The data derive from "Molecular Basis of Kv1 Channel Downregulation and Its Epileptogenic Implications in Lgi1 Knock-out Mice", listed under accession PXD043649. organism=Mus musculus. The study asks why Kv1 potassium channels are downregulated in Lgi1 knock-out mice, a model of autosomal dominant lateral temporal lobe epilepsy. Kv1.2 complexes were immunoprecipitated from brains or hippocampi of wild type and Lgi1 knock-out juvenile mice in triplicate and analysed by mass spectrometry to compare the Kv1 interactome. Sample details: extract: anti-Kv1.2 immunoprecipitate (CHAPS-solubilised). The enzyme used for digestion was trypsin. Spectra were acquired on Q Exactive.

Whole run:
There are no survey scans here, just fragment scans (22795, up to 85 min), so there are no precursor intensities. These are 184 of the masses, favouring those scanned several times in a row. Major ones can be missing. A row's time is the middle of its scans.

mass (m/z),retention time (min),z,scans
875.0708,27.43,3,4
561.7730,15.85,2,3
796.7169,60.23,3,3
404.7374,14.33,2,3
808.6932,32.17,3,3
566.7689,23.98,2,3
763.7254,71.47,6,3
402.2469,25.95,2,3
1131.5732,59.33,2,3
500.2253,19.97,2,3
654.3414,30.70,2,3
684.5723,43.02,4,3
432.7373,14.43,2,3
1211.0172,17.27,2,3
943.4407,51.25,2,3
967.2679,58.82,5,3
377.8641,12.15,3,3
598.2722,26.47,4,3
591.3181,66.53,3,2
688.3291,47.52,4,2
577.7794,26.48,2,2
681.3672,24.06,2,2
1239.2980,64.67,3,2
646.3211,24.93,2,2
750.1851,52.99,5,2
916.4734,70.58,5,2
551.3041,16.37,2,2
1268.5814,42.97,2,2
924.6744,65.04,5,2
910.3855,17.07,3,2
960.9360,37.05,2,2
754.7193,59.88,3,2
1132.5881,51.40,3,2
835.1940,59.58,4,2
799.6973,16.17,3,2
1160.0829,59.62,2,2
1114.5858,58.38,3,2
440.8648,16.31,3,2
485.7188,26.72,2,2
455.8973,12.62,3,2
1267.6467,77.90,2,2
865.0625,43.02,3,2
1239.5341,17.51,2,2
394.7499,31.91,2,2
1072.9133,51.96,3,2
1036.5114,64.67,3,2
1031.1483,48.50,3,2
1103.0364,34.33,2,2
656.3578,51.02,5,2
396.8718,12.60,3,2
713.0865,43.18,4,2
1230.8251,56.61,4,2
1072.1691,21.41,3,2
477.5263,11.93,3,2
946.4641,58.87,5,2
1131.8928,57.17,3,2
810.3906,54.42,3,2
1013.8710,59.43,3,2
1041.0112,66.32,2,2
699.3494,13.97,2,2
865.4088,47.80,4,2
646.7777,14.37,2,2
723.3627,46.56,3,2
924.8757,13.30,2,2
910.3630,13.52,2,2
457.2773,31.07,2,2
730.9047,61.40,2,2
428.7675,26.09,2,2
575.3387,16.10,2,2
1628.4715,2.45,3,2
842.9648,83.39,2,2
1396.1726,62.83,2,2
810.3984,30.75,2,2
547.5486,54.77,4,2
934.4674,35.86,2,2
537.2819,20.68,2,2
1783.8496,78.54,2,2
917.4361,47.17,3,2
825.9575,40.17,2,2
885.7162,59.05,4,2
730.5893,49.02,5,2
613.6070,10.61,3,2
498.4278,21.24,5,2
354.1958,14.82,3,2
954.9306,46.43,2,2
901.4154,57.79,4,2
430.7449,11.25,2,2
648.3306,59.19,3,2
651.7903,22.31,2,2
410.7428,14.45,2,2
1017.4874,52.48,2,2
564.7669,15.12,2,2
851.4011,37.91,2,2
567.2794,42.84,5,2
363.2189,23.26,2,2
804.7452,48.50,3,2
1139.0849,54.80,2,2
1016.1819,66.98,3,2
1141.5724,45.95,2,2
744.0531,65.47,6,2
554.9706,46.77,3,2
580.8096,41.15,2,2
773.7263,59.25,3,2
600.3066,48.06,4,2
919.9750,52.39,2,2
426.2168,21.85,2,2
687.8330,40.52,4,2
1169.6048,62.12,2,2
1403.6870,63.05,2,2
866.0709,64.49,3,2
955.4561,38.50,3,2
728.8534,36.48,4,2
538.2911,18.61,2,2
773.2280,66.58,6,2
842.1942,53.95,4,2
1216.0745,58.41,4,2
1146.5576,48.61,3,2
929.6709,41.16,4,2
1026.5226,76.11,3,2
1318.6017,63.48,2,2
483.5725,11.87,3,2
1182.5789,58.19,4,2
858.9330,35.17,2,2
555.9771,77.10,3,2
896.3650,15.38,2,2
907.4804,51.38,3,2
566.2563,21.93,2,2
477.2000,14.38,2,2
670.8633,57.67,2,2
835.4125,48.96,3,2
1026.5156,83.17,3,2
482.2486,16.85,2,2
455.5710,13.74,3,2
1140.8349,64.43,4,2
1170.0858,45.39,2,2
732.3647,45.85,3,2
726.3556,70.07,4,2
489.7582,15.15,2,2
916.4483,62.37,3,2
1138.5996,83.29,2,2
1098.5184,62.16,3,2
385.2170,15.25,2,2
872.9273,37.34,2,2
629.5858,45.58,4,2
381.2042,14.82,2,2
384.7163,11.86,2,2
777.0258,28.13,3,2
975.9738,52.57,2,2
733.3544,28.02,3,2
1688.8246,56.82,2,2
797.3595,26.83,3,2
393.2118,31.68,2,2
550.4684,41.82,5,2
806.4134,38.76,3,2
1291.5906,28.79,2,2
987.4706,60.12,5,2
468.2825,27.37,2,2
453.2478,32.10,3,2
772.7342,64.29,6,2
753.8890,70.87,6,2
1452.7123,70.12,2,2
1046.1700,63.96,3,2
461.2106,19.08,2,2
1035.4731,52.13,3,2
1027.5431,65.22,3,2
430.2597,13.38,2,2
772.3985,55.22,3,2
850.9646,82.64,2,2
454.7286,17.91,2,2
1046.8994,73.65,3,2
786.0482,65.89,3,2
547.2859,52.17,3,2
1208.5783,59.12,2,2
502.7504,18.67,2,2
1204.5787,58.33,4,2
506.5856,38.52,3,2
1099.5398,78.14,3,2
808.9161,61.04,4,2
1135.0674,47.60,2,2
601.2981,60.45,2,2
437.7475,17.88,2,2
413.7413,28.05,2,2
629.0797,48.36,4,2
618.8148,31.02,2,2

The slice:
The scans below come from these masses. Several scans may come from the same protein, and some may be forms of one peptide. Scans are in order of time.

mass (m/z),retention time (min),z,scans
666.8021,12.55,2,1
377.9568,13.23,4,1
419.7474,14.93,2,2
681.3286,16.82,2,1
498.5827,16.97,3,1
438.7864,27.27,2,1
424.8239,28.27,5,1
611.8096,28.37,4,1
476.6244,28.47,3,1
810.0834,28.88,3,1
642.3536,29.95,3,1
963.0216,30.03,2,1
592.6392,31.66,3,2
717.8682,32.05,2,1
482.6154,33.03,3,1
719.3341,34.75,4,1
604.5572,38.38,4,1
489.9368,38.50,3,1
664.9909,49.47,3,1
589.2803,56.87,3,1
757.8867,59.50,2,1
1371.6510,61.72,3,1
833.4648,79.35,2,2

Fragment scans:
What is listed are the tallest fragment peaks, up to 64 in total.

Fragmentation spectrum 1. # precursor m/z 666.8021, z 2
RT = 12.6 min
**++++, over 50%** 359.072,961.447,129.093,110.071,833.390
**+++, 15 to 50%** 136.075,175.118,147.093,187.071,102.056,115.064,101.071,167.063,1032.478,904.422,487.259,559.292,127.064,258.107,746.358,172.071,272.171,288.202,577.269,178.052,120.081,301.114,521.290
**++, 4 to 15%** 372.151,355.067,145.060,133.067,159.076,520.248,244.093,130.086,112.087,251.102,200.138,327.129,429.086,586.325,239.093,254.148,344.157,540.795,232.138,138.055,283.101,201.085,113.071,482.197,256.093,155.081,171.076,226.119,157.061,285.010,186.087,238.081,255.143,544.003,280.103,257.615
Rank 1: GGGEAGASC(+57.02)VQSPR (confident)
Identified fragments: 175.118 [y1], 272.171 [y2], 487.259 [y4], 586.325 [y5], 746.358 [y6], 833.390 [y7], 904.422 [y8], 961.447 [y9], 1032.478 [y10], 172.071 [b3], 301.114 [b4], 372.151 [b5], 255.143 [y2-NH3], 283.101 [b4-H2O], 482.197 [b7-H2O], 344.157 [a5], 244.093 [internal GGE], 258.107 [internal GEA], 101.071 [immonium Q], 102.056 [immonium E], 112.087 [immonium R-NH3]

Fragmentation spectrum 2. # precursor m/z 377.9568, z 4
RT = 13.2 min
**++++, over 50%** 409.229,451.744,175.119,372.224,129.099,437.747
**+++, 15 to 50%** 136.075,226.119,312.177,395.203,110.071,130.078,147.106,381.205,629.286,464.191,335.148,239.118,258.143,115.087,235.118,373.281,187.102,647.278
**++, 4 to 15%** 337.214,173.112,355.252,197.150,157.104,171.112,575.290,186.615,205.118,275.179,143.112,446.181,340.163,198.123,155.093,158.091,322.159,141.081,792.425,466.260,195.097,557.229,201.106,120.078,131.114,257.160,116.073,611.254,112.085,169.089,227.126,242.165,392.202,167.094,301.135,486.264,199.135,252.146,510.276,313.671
Rank 1: ERRPSYLPTPHR (confident)
Identified fragments: 175.119 [y1], 312.177 [y2], 409.229 [y3], 205.118 [y3^2], 510.276 [y4], 313.671 [b5^2], 395.203 [b6^2], 451.744 [b7^2], 158.091 [y1-NH3], 392.202 [y3-NH3], 110.071 [immonium H], 112.085 [immonium R-NH3], 136.075 [immonium Y]
Likely also present: TTHYGSLPQK (3+, m/z 377.86): 340.163 [b3], 372.224 [y3], 647.278 [b6], 792.425 [y7]

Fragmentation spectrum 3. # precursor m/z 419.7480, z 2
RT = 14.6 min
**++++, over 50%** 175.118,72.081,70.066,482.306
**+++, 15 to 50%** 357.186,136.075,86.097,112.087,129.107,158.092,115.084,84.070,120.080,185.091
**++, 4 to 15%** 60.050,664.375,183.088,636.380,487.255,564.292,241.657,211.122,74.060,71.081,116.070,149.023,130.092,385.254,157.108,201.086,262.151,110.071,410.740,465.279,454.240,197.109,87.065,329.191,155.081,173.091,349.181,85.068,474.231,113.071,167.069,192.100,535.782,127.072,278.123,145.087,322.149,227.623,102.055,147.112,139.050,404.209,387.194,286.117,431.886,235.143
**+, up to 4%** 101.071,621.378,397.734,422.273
Rank 1: RAT(+27.99)PPLR (unlikely) / (+27.99)-RATPPLR (unlikely)
These differ only in where the modification sits.
Identified fragments under the best match: 175.118 [y1], 385.254 [y3], 482.306 [y4], 241.657 [y4^2], 357.186 [b3], 454.240 [b4], 227.623 [b4^2], 664.375 [b6], 157.108 [y1-H2O], 158.092 [y1-NH3], 465.279 [y4-NH3], 329.191 [a3], 636.380 [a6], 410.740 [prec-H2O^2], 173.091 [internal AT(+27.99)-CO], 201.086 [internal AT(+27.99)], 70.066 [immonium P], 86.097 [immonium L/I], 112.087 [immonium R-NH3]

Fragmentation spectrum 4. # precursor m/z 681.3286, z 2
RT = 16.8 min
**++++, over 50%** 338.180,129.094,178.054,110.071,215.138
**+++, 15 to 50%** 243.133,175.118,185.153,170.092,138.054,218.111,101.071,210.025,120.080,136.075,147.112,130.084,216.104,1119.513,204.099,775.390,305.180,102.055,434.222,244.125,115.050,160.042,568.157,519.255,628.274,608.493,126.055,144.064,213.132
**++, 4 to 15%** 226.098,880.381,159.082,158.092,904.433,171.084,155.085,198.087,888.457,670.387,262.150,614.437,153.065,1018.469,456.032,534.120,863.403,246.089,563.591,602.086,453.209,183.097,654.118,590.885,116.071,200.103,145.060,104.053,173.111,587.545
Rank 1: IETNENNLESAK (confident)
Identified fragments: 147.112 [y1], 305.180 [y3], 434.222 [y4], 775.390 [y7], 904.433 [y8], 1018.469 [y9], 1119.513 [y10], 243.133 [b2], 215.138 [a2], 102.055 [immonium E]

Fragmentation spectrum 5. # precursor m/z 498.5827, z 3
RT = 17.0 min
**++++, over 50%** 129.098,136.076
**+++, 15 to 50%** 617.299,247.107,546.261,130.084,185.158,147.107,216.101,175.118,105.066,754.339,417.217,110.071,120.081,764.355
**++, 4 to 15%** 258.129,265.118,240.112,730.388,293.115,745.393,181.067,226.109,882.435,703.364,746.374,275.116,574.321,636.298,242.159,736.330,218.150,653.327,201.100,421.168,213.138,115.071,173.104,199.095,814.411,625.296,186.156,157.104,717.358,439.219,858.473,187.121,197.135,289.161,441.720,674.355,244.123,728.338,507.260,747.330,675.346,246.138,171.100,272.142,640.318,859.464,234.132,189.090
Rank 1: GSKMSC(+57.02)LLAEQNR (confident)
Identified fragments: 175.118 [y1], 289.161 [y2], 417.217 [y3], 546.261 [y4], 617.299 [y5], 730.388 [y6], 675.346 [y11^2], 764.355 [b7], 439.219 [b8^2], 265.118 [y4-NH3^2], 747.330 [b7-NH3]

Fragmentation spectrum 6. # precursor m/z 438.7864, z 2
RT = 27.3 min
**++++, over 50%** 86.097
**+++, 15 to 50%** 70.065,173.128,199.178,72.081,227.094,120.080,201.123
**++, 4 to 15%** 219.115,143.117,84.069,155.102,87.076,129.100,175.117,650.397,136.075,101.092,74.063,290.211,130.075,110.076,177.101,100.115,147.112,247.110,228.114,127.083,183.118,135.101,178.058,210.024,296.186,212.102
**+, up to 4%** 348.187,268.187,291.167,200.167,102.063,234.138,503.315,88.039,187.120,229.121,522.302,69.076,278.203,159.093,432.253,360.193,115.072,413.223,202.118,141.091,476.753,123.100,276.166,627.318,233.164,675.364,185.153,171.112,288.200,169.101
Rank 1: SIFIRLK (unlikely) / SLFIRLK (unlikely)
The sequence fits with Ile and with Leu.
Identified fragments under the best match: 147.112 [y1], 201.123 [b2], 348.187 [b3], 173.128 [a2], 86.097 [immonium L/I], 120.080 [immonium F]

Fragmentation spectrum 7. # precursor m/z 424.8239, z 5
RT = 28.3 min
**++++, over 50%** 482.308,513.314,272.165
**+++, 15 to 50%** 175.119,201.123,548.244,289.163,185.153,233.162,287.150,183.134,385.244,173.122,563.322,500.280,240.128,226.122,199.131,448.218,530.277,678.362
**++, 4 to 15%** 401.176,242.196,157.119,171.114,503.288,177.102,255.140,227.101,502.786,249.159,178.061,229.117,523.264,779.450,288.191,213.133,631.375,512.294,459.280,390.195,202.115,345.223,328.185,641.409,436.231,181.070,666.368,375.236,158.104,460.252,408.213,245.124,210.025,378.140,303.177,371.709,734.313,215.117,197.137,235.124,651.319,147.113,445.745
Rank 1: FREDEGFIKEEEKPLPR as its M+1 isotope (possible)
Identified fragments: 175.119 [y1], 482.308 [y4], 563.322 [y9^2], 548.244 [b4], 734.313 [b6], 287.150 [b2-NH3], 401.176 [internal RED]

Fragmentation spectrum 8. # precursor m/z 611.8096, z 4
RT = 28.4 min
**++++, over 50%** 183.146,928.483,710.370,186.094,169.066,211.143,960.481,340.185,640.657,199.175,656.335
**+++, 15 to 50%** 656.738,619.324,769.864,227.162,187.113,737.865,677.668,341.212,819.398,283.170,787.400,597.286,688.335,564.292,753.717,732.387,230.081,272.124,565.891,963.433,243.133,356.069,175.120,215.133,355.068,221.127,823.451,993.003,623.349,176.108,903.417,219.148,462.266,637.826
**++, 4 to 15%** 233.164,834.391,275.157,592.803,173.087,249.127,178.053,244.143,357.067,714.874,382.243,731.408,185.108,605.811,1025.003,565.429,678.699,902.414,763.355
Rank 1: GQPLEPK(+57.02)VYTM(+15.99)GPPREELSSR (unlikely) / GQPLE(+57.02)PKVYTM(+15.99)GPPREELSSR (unlikely)
These differ only in where the modification sits.
Identified fragments under the best match: 175.120 [y1], 462.266 [y4], 564.292 [y10^2], 688.335 [y12^2], 769.864 [y13^2], 819.398 [y14^2], 960.481 [y16^2], 640.657 [y16^3], 1025.003 [y17^2], 753.717 [y19^3], 244.143 [y2-H2O], 656.335 [y12-CH4SO^2], 737.865 [y13-CH4SO^2], 787.400 [y14-CH4SO^2], 928.483 [y16-CH4SO^2], 993.003 [y17-CH4SO^2]

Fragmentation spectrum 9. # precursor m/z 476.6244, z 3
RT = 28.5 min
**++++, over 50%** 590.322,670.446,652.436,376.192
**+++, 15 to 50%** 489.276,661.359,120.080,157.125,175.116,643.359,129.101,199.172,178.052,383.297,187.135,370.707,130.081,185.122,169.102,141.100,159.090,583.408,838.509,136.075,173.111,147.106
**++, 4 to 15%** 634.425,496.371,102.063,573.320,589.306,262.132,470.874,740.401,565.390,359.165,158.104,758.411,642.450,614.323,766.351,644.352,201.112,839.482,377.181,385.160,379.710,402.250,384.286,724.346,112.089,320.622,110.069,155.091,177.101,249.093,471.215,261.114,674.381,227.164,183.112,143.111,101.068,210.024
Rank 1: no confident match

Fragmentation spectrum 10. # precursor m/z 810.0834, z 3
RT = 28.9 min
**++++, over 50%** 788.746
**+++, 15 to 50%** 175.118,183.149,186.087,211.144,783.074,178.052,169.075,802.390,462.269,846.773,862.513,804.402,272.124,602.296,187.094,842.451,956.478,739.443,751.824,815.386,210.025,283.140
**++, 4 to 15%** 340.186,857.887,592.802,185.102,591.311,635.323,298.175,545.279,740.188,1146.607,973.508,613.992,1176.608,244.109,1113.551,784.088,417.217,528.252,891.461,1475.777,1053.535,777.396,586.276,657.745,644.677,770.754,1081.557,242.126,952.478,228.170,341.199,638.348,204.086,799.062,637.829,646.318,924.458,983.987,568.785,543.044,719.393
Rank 1: GQPLEPKVYTM(+57.02)GPPREELSSR (unlikely) / GQPLEPK(+57.02)VYTMGPPREELSSR (unlikely) / GQPLEPKVYTMGPPRE(+57.02)ELSSR (unlikely)
These differ only in where the modification sits.
Identified fragments under the best match: 175.118 [y1], 462.269 [y4], 591.311 [y5], 973.508 [y8], 952.478 [y16^2], 186.087 [b2], 283.140 [b3], 983.987 [b17^2], 956.478 [y8-NH3], 1053.535 [y9-NH3], 1113.551 [y19-NH3^2], 804.402 [prec-NH3^3], 340.186 [internal PLE], 777.396 [internal PKVYTM(+57.02)]

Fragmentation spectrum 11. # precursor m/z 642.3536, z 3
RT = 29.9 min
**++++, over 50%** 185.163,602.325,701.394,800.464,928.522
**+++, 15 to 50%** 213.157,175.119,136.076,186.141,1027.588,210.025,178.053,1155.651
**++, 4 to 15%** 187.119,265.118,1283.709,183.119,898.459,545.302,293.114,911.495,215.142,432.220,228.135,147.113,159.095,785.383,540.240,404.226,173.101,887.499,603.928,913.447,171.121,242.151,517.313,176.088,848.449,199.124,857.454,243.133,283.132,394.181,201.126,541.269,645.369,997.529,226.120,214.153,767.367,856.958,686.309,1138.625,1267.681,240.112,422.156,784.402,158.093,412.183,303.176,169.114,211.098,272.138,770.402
Rank 1: VLEDGKQQVQVVGLQER (confident)
Identified fragments: 175.119 [y1], 432.220 [y3], 545.302 [y4], 602.325 [y5], 701.394 [y6], 800.464 [y7], 928.522 [y8], 1027.588 [y9], 1155.651 [y10], 1283.709 [y11], 856.958 [y15^2], 213.157 [b2], 770.402 [b7], 898.459 [b8], 997.529 [b9], 158.093 [y1-NH3], 911.495 [y8-NH3], 1138.625 [y10-NH3], 185.163 [a2], 228.135 [internal QV], 242.151 [internal LQ], 243.133 [internal LE], 857.454 [y15^2 iso1]

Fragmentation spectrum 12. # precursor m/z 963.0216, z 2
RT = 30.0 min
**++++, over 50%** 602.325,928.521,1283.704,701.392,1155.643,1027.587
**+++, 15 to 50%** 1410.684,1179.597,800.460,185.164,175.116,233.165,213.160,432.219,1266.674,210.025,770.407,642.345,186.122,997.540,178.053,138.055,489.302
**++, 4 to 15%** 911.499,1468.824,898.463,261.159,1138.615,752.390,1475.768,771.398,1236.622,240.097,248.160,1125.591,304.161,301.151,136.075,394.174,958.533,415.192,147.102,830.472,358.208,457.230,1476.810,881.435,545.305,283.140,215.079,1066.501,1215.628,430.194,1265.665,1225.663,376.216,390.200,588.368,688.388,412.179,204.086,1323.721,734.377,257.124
Same neutral mass as scan 11, in a different charge state and at about the same time. Shared peaks include that scan's y4, y5, y6, y7, y8, y9, y10 and y11.
Rank 1: VLEDGKQQVQVVGLQER (confident)
Identified fragments: 175.116 [y1], 304.161 [y2], 432.219 [y3], 545.305 [y4], 602.325 [y5], 701.392 [y6], 800.460 [y7], 928.521 [y8], 1027.587 [y9], 1155.643 [y10], 1283.704 [y11], 1468.824 [y13], 213.160 [b2], 457.230 [b4], 642.345 [b6], 770.407 [b7], 898.463 [b8], 997.540 [b9], 1125.591 [b10], 1323.721 [b12], 415.192 [y3-NH3], 911.499 [y8-NH3], 1138.615 [y10-NH3], 1266.674 [y11-NH3], 752.390 [b7-H2O], 881.435 [b8-NH3], 1476.810 [b14-NH3], 185.164 [a2], 186.122 [internal GK], 257.124 [internal QQ], 301.151 [internal DGK], 430.194 [internal EDGK]

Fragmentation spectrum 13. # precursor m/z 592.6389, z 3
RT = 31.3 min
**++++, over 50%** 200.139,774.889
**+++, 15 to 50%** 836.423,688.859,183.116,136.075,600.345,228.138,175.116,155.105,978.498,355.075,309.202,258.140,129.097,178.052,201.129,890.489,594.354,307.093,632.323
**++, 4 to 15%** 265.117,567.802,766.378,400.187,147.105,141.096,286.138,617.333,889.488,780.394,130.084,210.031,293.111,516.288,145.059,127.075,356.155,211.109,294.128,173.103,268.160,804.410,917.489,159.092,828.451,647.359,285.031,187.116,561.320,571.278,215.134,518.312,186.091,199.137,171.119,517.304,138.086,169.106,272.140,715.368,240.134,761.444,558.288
Rank 1: NLD(+57.02)IERPTYTNLNR (probable)
Identified fragments: 175.116 [y1], 516.288 [y4], 617.333 [y5], 780.394 [y6], 978.498 [y8], 567.802 [y9^2], 632.323 [y10^2], 688.859 [y11^2], 774.889 [y12^2], 228.138 [b2], 400.187 [b3], 766.378 [y12-NH3^2], 211.109 [b2-NH3], 571.278 [b9-H2O^2], 200.139 [a2], 265.117 [internal TY], 286.138 [internal LD(+57.02)], 136.075 [immonium Y]

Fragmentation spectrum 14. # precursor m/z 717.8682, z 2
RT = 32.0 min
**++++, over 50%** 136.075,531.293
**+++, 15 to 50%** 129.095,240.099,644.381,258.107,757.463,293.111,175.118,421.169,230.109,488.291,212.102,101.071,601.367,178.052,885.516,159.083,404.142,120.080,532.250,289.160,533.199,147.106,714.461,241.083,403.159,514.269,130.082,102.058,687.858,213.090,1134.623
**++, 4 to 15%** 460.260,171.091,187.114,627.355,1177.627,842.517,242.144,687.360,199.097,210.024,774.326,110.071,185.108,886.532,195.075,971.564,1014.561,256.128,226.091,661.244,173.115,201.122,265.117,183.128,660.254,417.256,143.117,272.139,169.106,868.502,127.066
Rank 1: no peptide assigned

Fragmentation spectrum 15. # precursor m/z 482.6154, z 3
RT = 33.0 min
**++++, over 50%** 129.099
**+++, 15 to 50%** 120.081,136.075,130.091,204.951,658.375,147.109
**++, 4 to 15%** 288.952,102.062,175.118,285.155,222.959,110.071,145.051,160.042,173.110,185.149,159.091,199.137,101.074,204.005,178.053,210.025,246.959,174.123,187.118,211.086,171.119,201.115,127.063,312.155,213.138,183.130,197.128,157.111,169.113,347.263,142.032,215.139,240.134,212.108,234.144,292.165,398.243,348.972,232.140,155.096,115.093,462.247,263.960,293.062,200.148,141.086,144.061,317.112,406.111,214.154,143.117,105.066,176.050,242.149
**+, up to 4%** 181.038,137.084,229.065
Rank 1: (+57.02)-VQIVYKPVDLSK (possible)
Identified fragments: 234.144 [y2], 658.375 [y6], 285.155 [b2], 398.243 [b3], 136.075 [immonium Y]

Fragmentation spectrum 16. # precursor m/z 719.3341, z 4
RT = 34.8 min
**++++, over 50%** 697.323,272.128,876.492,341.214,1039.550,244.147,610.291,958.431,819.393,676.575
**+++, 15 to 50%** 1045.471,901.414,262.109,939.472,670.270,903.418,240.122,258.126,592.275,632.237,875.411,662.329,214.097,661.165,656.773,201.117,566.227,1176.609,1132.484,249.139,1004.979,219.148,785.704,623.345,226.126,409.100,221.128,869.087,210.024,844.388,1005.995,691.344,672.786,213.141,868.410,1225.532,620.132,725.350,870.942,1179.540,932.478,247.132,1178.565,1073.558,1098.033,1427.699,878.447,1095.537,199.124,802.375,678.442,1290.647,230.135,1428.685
Rank 1: GDVFTC(+57.02)SVMHEALHNHYTQK(+57.02)SISR (likely)
Identified fragments: 876.492 [y7], 1039.550 [y8], 1176.609 [y9], 1290.647 [y10], 1427.699 [y11], 870.942 [y14^2], 939.472 [y15^2], 1004.979 [y16^2], 1098.033 [y18^2], 785.704 [y19^3], 819.393 [y20^3], 868.410 [y21^3], 272.128 [b3]

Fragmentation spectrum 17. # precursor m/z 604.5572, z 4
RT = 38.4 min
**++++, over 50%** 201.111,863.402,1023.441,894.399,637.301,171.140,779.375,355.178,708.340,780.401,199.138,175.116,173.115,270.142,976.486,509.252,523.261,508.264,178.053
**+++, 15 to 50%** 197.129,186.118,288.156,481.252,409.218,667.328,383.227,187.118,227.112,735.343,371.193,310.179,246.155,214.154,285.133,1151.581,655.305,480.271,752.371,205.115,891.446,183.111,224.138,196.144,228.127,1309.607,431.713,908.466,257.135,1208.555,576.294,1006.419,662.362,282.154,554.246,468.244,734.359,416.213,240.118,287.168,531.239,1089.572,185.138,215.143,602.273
Rank 1: QLFHPEQLITGKEDAANNYAR (confident)
Identified fragments: 175.116 [y1], 246.155 [y2], 409.218 [y3], 205.115 [y3^2], 523.261 [y4], 637.301 [y5], 708.340 [y6], 779.375 [y7], 894.399 [y8], 1023.441 [y9], 1208.555 [y11], 1309.607 [y12], 655.305 [y12^2], 752.371 [b6], 1006.419 [y9-NH3], 224.138 [b2-H2O], 508.264 [b4-H2O], 509.252 [b4-NH3], 734.359 [b6-H2O], 735.343 [b6-NH3], 863.402 [b7-NH3], 431.713 [b7-H2O^2], 976.486 [b8-NH3], 1089.572 [b9-NH3], 214.154 [a2], 285.133 [internal FH], 287.168 [internal TGK], 371.193 [internal EQL], 416.213 [internal TGKE], 468.244 [internal PEQL]

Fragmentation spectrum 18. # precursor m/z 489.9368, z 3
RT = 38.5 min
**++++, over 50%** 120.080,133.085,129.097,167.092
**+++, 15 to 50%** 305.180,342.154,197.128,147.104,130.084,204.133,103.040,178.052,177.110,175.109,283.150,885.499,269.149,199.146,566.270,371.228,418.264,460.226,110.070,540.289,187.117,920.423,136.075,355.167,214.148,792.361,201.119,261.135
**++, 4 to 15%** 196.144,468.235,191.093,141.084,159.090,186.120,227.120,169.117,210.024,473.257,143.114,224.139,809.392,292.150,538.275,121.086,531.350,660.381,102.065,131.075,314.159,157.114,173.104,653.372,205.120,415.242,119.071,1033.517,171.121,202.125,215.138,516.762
Rank 1: QLFH(+57.02)PEQLITGK (probable)
Identified fragments: 204.133 [y2], 305.180 [y3], 418.264 [y4], 531.350 [y5], 885.499 [y8], 540.289 [y9^2], 292.150 [b4^2], 809.392 [b6], 130.084 [y1-NH3], 224.139 [b2-H2O], 566.270 [b4-NH3], 283.150 [b4-H2O^2], 792.361 [b6-NH3], 920.423 [b7-NH3], 460.226 [b7-H2O^2], 1033.517 [b8-NH3], 516.762 [b8-H2O^2], 110.070 [immonium H], 120.080 [immonium F]

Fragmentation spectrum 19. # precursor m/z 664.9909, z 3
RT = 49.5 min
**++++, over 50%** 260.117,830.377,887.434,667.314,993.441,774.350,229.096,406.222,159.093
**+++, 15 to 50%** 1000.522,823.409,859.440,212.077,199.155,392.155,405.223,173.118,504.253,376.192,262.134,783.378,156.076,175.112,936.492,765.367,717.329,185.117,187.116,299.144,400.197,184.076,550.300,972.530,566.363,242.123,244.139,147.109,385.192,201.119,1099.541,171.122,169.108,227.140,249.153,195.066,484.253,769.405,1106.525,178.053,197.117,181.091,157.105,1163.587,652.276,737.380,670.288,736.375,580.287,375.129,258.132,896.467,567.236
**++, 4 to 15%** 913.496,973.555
Rank 1: NRPSFDGILYYYQSGGR (confident)
Identified fragments: 376.192 [y4], 504.253 [y5], 667.314 [y6], 830.377 [y7], 993.441 [y8], 1106.525 [y9], 717.329 [b6], 774.350 [b7], 887.434 [b8], 1000.522 [b9], 1163.587 [b10], 859.440 [a8], 972.530 [a9]

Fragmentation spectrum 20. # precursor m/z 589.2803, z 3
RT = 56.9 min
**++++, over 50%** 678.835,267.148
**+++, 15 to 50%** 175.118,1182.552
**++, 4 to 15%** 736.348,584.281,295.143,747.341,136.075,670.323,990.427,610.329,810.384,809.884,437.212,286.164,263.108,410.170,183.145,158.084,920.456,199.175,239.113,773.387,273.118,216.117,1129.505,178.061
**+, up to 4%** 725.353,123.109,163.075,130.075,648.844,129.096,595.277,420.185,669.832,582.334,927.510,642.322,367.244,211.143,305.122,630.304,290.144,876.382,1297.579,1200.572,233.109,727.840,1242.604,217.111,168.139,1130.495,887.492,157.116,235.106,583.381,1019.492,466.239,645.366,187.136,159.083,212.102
Rank 1: FFDPLRNEYFFDR (confident)
Identified fragments: 175.118 [y1], 290.144 [y2], 437.212 [y3], 584.281 [y4], 747.341 [y5], 876.382 [y6], 990.427 [y7], 630.304 [y9^2], 678.835 [y10^2], 736.348 [y11^2], 809.884 [y12^2], 295.143 [b2], 410.170 [b3], 1019.492 [b8], 1182.552 [b9], 273.118 [y2-NH3], 420.185 [y3-NH3], 1129.505 [y8-NH3], 669.832 [y10-H2O^2], 670.323 [y10-NH3^2], 727.840 [y11-NH3^2], 267.148 [a2], 211.143 [internal PL], 367.244 [internal PLR], 610.329 [internal PLRNE], 773.387 [internal PLRNEY], 136.075 [immonium Y], 810.384 [y12^2 iso1]

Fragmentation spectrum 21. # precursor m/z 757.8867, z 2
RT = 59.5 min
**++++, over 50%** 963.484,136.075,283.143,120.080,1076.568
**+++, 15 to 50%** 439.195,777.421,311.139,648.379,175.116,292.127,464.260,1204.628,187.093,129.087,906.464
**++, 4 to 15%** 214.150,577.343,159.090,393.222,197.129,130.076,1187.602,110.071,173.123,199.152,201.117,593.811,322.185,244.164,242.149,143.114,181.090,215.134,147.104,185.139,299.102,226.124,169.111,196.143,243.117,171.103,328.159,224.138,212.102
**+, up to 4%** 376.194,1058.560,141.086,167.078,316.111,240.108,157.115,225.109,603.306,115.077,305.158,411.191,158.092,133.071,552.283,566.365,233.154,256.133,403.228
Rank 1: FYQLGEEALAAFR (confident)
Identified fragments: 175.116 [y1], 322.185 [y2], 393.222 [y3], 464.260 [y4], 577.343 [y5], 648.379 [y6], 777.421 [y7], 906.464 [y8], 963.484 [y9], 1076.568 [y10], 1204.628 [y11], 311.139 [b2], 439.195 [b3], 552.283 [b4], 158.092 [y1-NH3], 305.158 [y2-NH3], 376.194 [y3-NH3], 1058.560 [y10-H2O], 1187.602 [y11-NH3], 593.811 [y11-H2O^2], 283.143 [a2], 242.149 [internal QL], 292.127 [internal YQ], 316.111 [internal GEE], 120.080 [immonium F], 136.075 [immonium Y]

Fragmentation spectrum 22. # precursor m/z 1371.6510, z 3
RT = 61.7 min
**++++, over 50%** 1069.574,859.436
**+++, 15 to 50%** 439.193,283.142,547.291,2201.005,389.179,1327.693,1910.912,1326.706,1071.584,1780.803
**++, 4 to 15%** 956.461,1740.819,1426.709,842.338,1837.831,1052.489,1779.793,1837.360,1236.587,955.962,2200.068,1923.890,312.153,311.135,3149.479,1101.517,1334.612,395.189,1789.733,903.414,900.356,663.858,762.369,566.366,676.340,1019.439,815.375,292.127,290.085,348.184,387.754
Rank 1: FYQLGEEALAAFREDEGC(+57.02)LPEGGEDEKPLPSQPFQR as its M+3 isotope (probable)
Identified fragments: 547.291 [y4], 859.436 [y7], 1069.574 [y9], 1326.706 [y11], 663.858 [y11^2], 1910.912 [y17], 955.962 [y17^2], 1779.793 [y32^2], 311.135 [b2], 439.193 [b3], 1740.819 [b15], 283.142 [a2], 292.127 [internal YQ], 956.461 [y17^2 iso1]

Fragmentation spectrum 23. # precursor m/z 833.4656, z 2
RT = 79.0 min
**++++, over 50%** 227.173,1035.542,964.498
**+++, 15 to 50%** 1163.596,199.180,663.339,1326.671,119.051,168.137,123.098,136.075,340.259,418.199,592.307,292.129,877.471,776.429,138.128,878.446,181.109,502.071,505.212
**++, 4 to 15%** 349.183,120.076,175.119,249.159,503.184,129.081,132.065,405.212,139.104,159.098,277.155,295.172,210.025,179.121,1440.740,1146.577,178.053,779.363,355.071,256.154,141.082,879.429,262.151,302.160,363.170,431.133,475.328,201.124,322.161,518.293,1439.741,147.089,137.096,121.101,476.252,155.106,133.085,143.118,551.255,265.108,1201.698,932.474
Rank 1: LLIYQASTLASGVSSR (likely)
Identified fragments: 175.119 [y1], 262.151 [y2], 349.183 [y3], 592.307 [y6], 663.339 [y7], 776.429 [y8], 877.471 [y9], 964.498 [y10], 1035.542 [y11], 1163.596 [y12], 1326.671 [y13], 1439.741 [y14], 227.173 [b2], 340.259 [b3], 1146.577 [y12-NH3], 199.180 [a2], 249.159 [internal IY-CO], 277.155 [internal IY], 292.129 [internal YQ], 405.212 [internal IYQ], 476.252 [internal IYQA], 518.293 [internal LIYQ], 136.075 [immonium Y], 1440.740 [y14 iso1]

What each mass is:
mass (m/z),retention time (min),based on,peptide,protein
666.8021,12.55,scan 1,GGGEAGASC(+57.02)VQSPR,Kcna5
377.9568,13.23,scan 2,ERRPSYLPTPHR,Kcna6
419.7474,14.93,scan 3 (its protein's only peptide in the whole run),RAT(+27.99)PPLR (only a guess),"Ptprq, if the peptide is right (rests on one peptide)"
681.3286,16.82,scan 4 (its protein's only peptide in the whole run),IETNENNLESAK,Ckap4 (rests on one peptide)
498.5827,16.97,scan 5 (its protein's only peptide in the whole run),GSKMSC(+57.02)LLAEQNR,Sbno2 (rests on one peptide)
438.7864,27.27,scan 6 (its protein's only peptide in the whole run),SIFIRLK (only a guess),"Adarb2, if the peptide is right (rests on one peptide)"
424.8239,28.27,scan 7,FREDEGFIKEEEKPLPR as its M+1 isotope (only a guess),"Kcna5, if the peptide is right"
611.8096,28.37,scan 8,GQPLEPK(+57.02)VYTM(+15.99)GPPREELSSR (only a guess),-
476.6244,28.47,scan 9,not assigned,-
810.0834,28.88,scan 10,GQPLEPKVYTM(+57.02)GPPREELSSR (only a guess),-
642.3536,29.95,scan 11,VLEDGKQQVQVVGLQER,Kif2a
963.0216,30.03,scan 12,VLEDGKQQVQVVGLQER,Kif2a
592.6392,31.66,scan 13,NLD(+57.02)IERPTYTNLNR,Tuba1a (or a close relative)
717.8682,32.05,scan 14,not assigned,-
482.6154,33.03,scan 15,(+57.02)-VQIVYKPVDLSK (only a guess),"Mapt, if the peptide is right"
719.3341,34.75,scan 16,GDVFTC(+57.02)SVMHEALHNHYTQK(+57.02)SISR (uncertain),-
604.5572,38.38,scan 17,QLFHPEQLITGKEDAANNYAR,Tuba1a (or a close relative)
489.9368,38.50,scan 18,QLFH(+57.02)PEQLITGK,Tuba1a (or a close relative)
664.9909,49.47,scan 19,NRPSFDGILYYYQSGGR,Kcna5
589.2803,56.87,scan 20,FFDPLRNEYFFDR,Kcna6
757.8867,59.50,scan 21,FYQLGEEALAAFR,Kcna6
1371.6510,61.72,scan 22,FYQLGEEALAAFREDEGC(+57.02)LPEGGEDEKPLPSQPFQR as its M+3 isotope,Kcna6
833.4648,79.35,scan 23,LLIYQASTLASGVSSR (uncertain),-

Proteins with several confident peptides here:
- Scans 1 and 19: 2 peptides of Potassium voltage-gated channel subfamily A member 5 (Kcna5, Q61762). These scans cover residues 18-31 and 159-175 of its 602 residues. Scan 7 may belong here too.
- Scans 2, 20, 21 and 22: 4 peptides of Potassium voltage-gated channel subfamily A member 6 (Kcna6, Q61923). These scans cover residues 76-88, 123-158 and 507-518 of its 529 residues.
- Scans 13, 17 and 18: 3 peptides of Tubulin alpha-1A chain (Tuba1a, P68369). These scans cover residues 85-105 and 216-229 of its 451 residues. Each could also come from a close relative.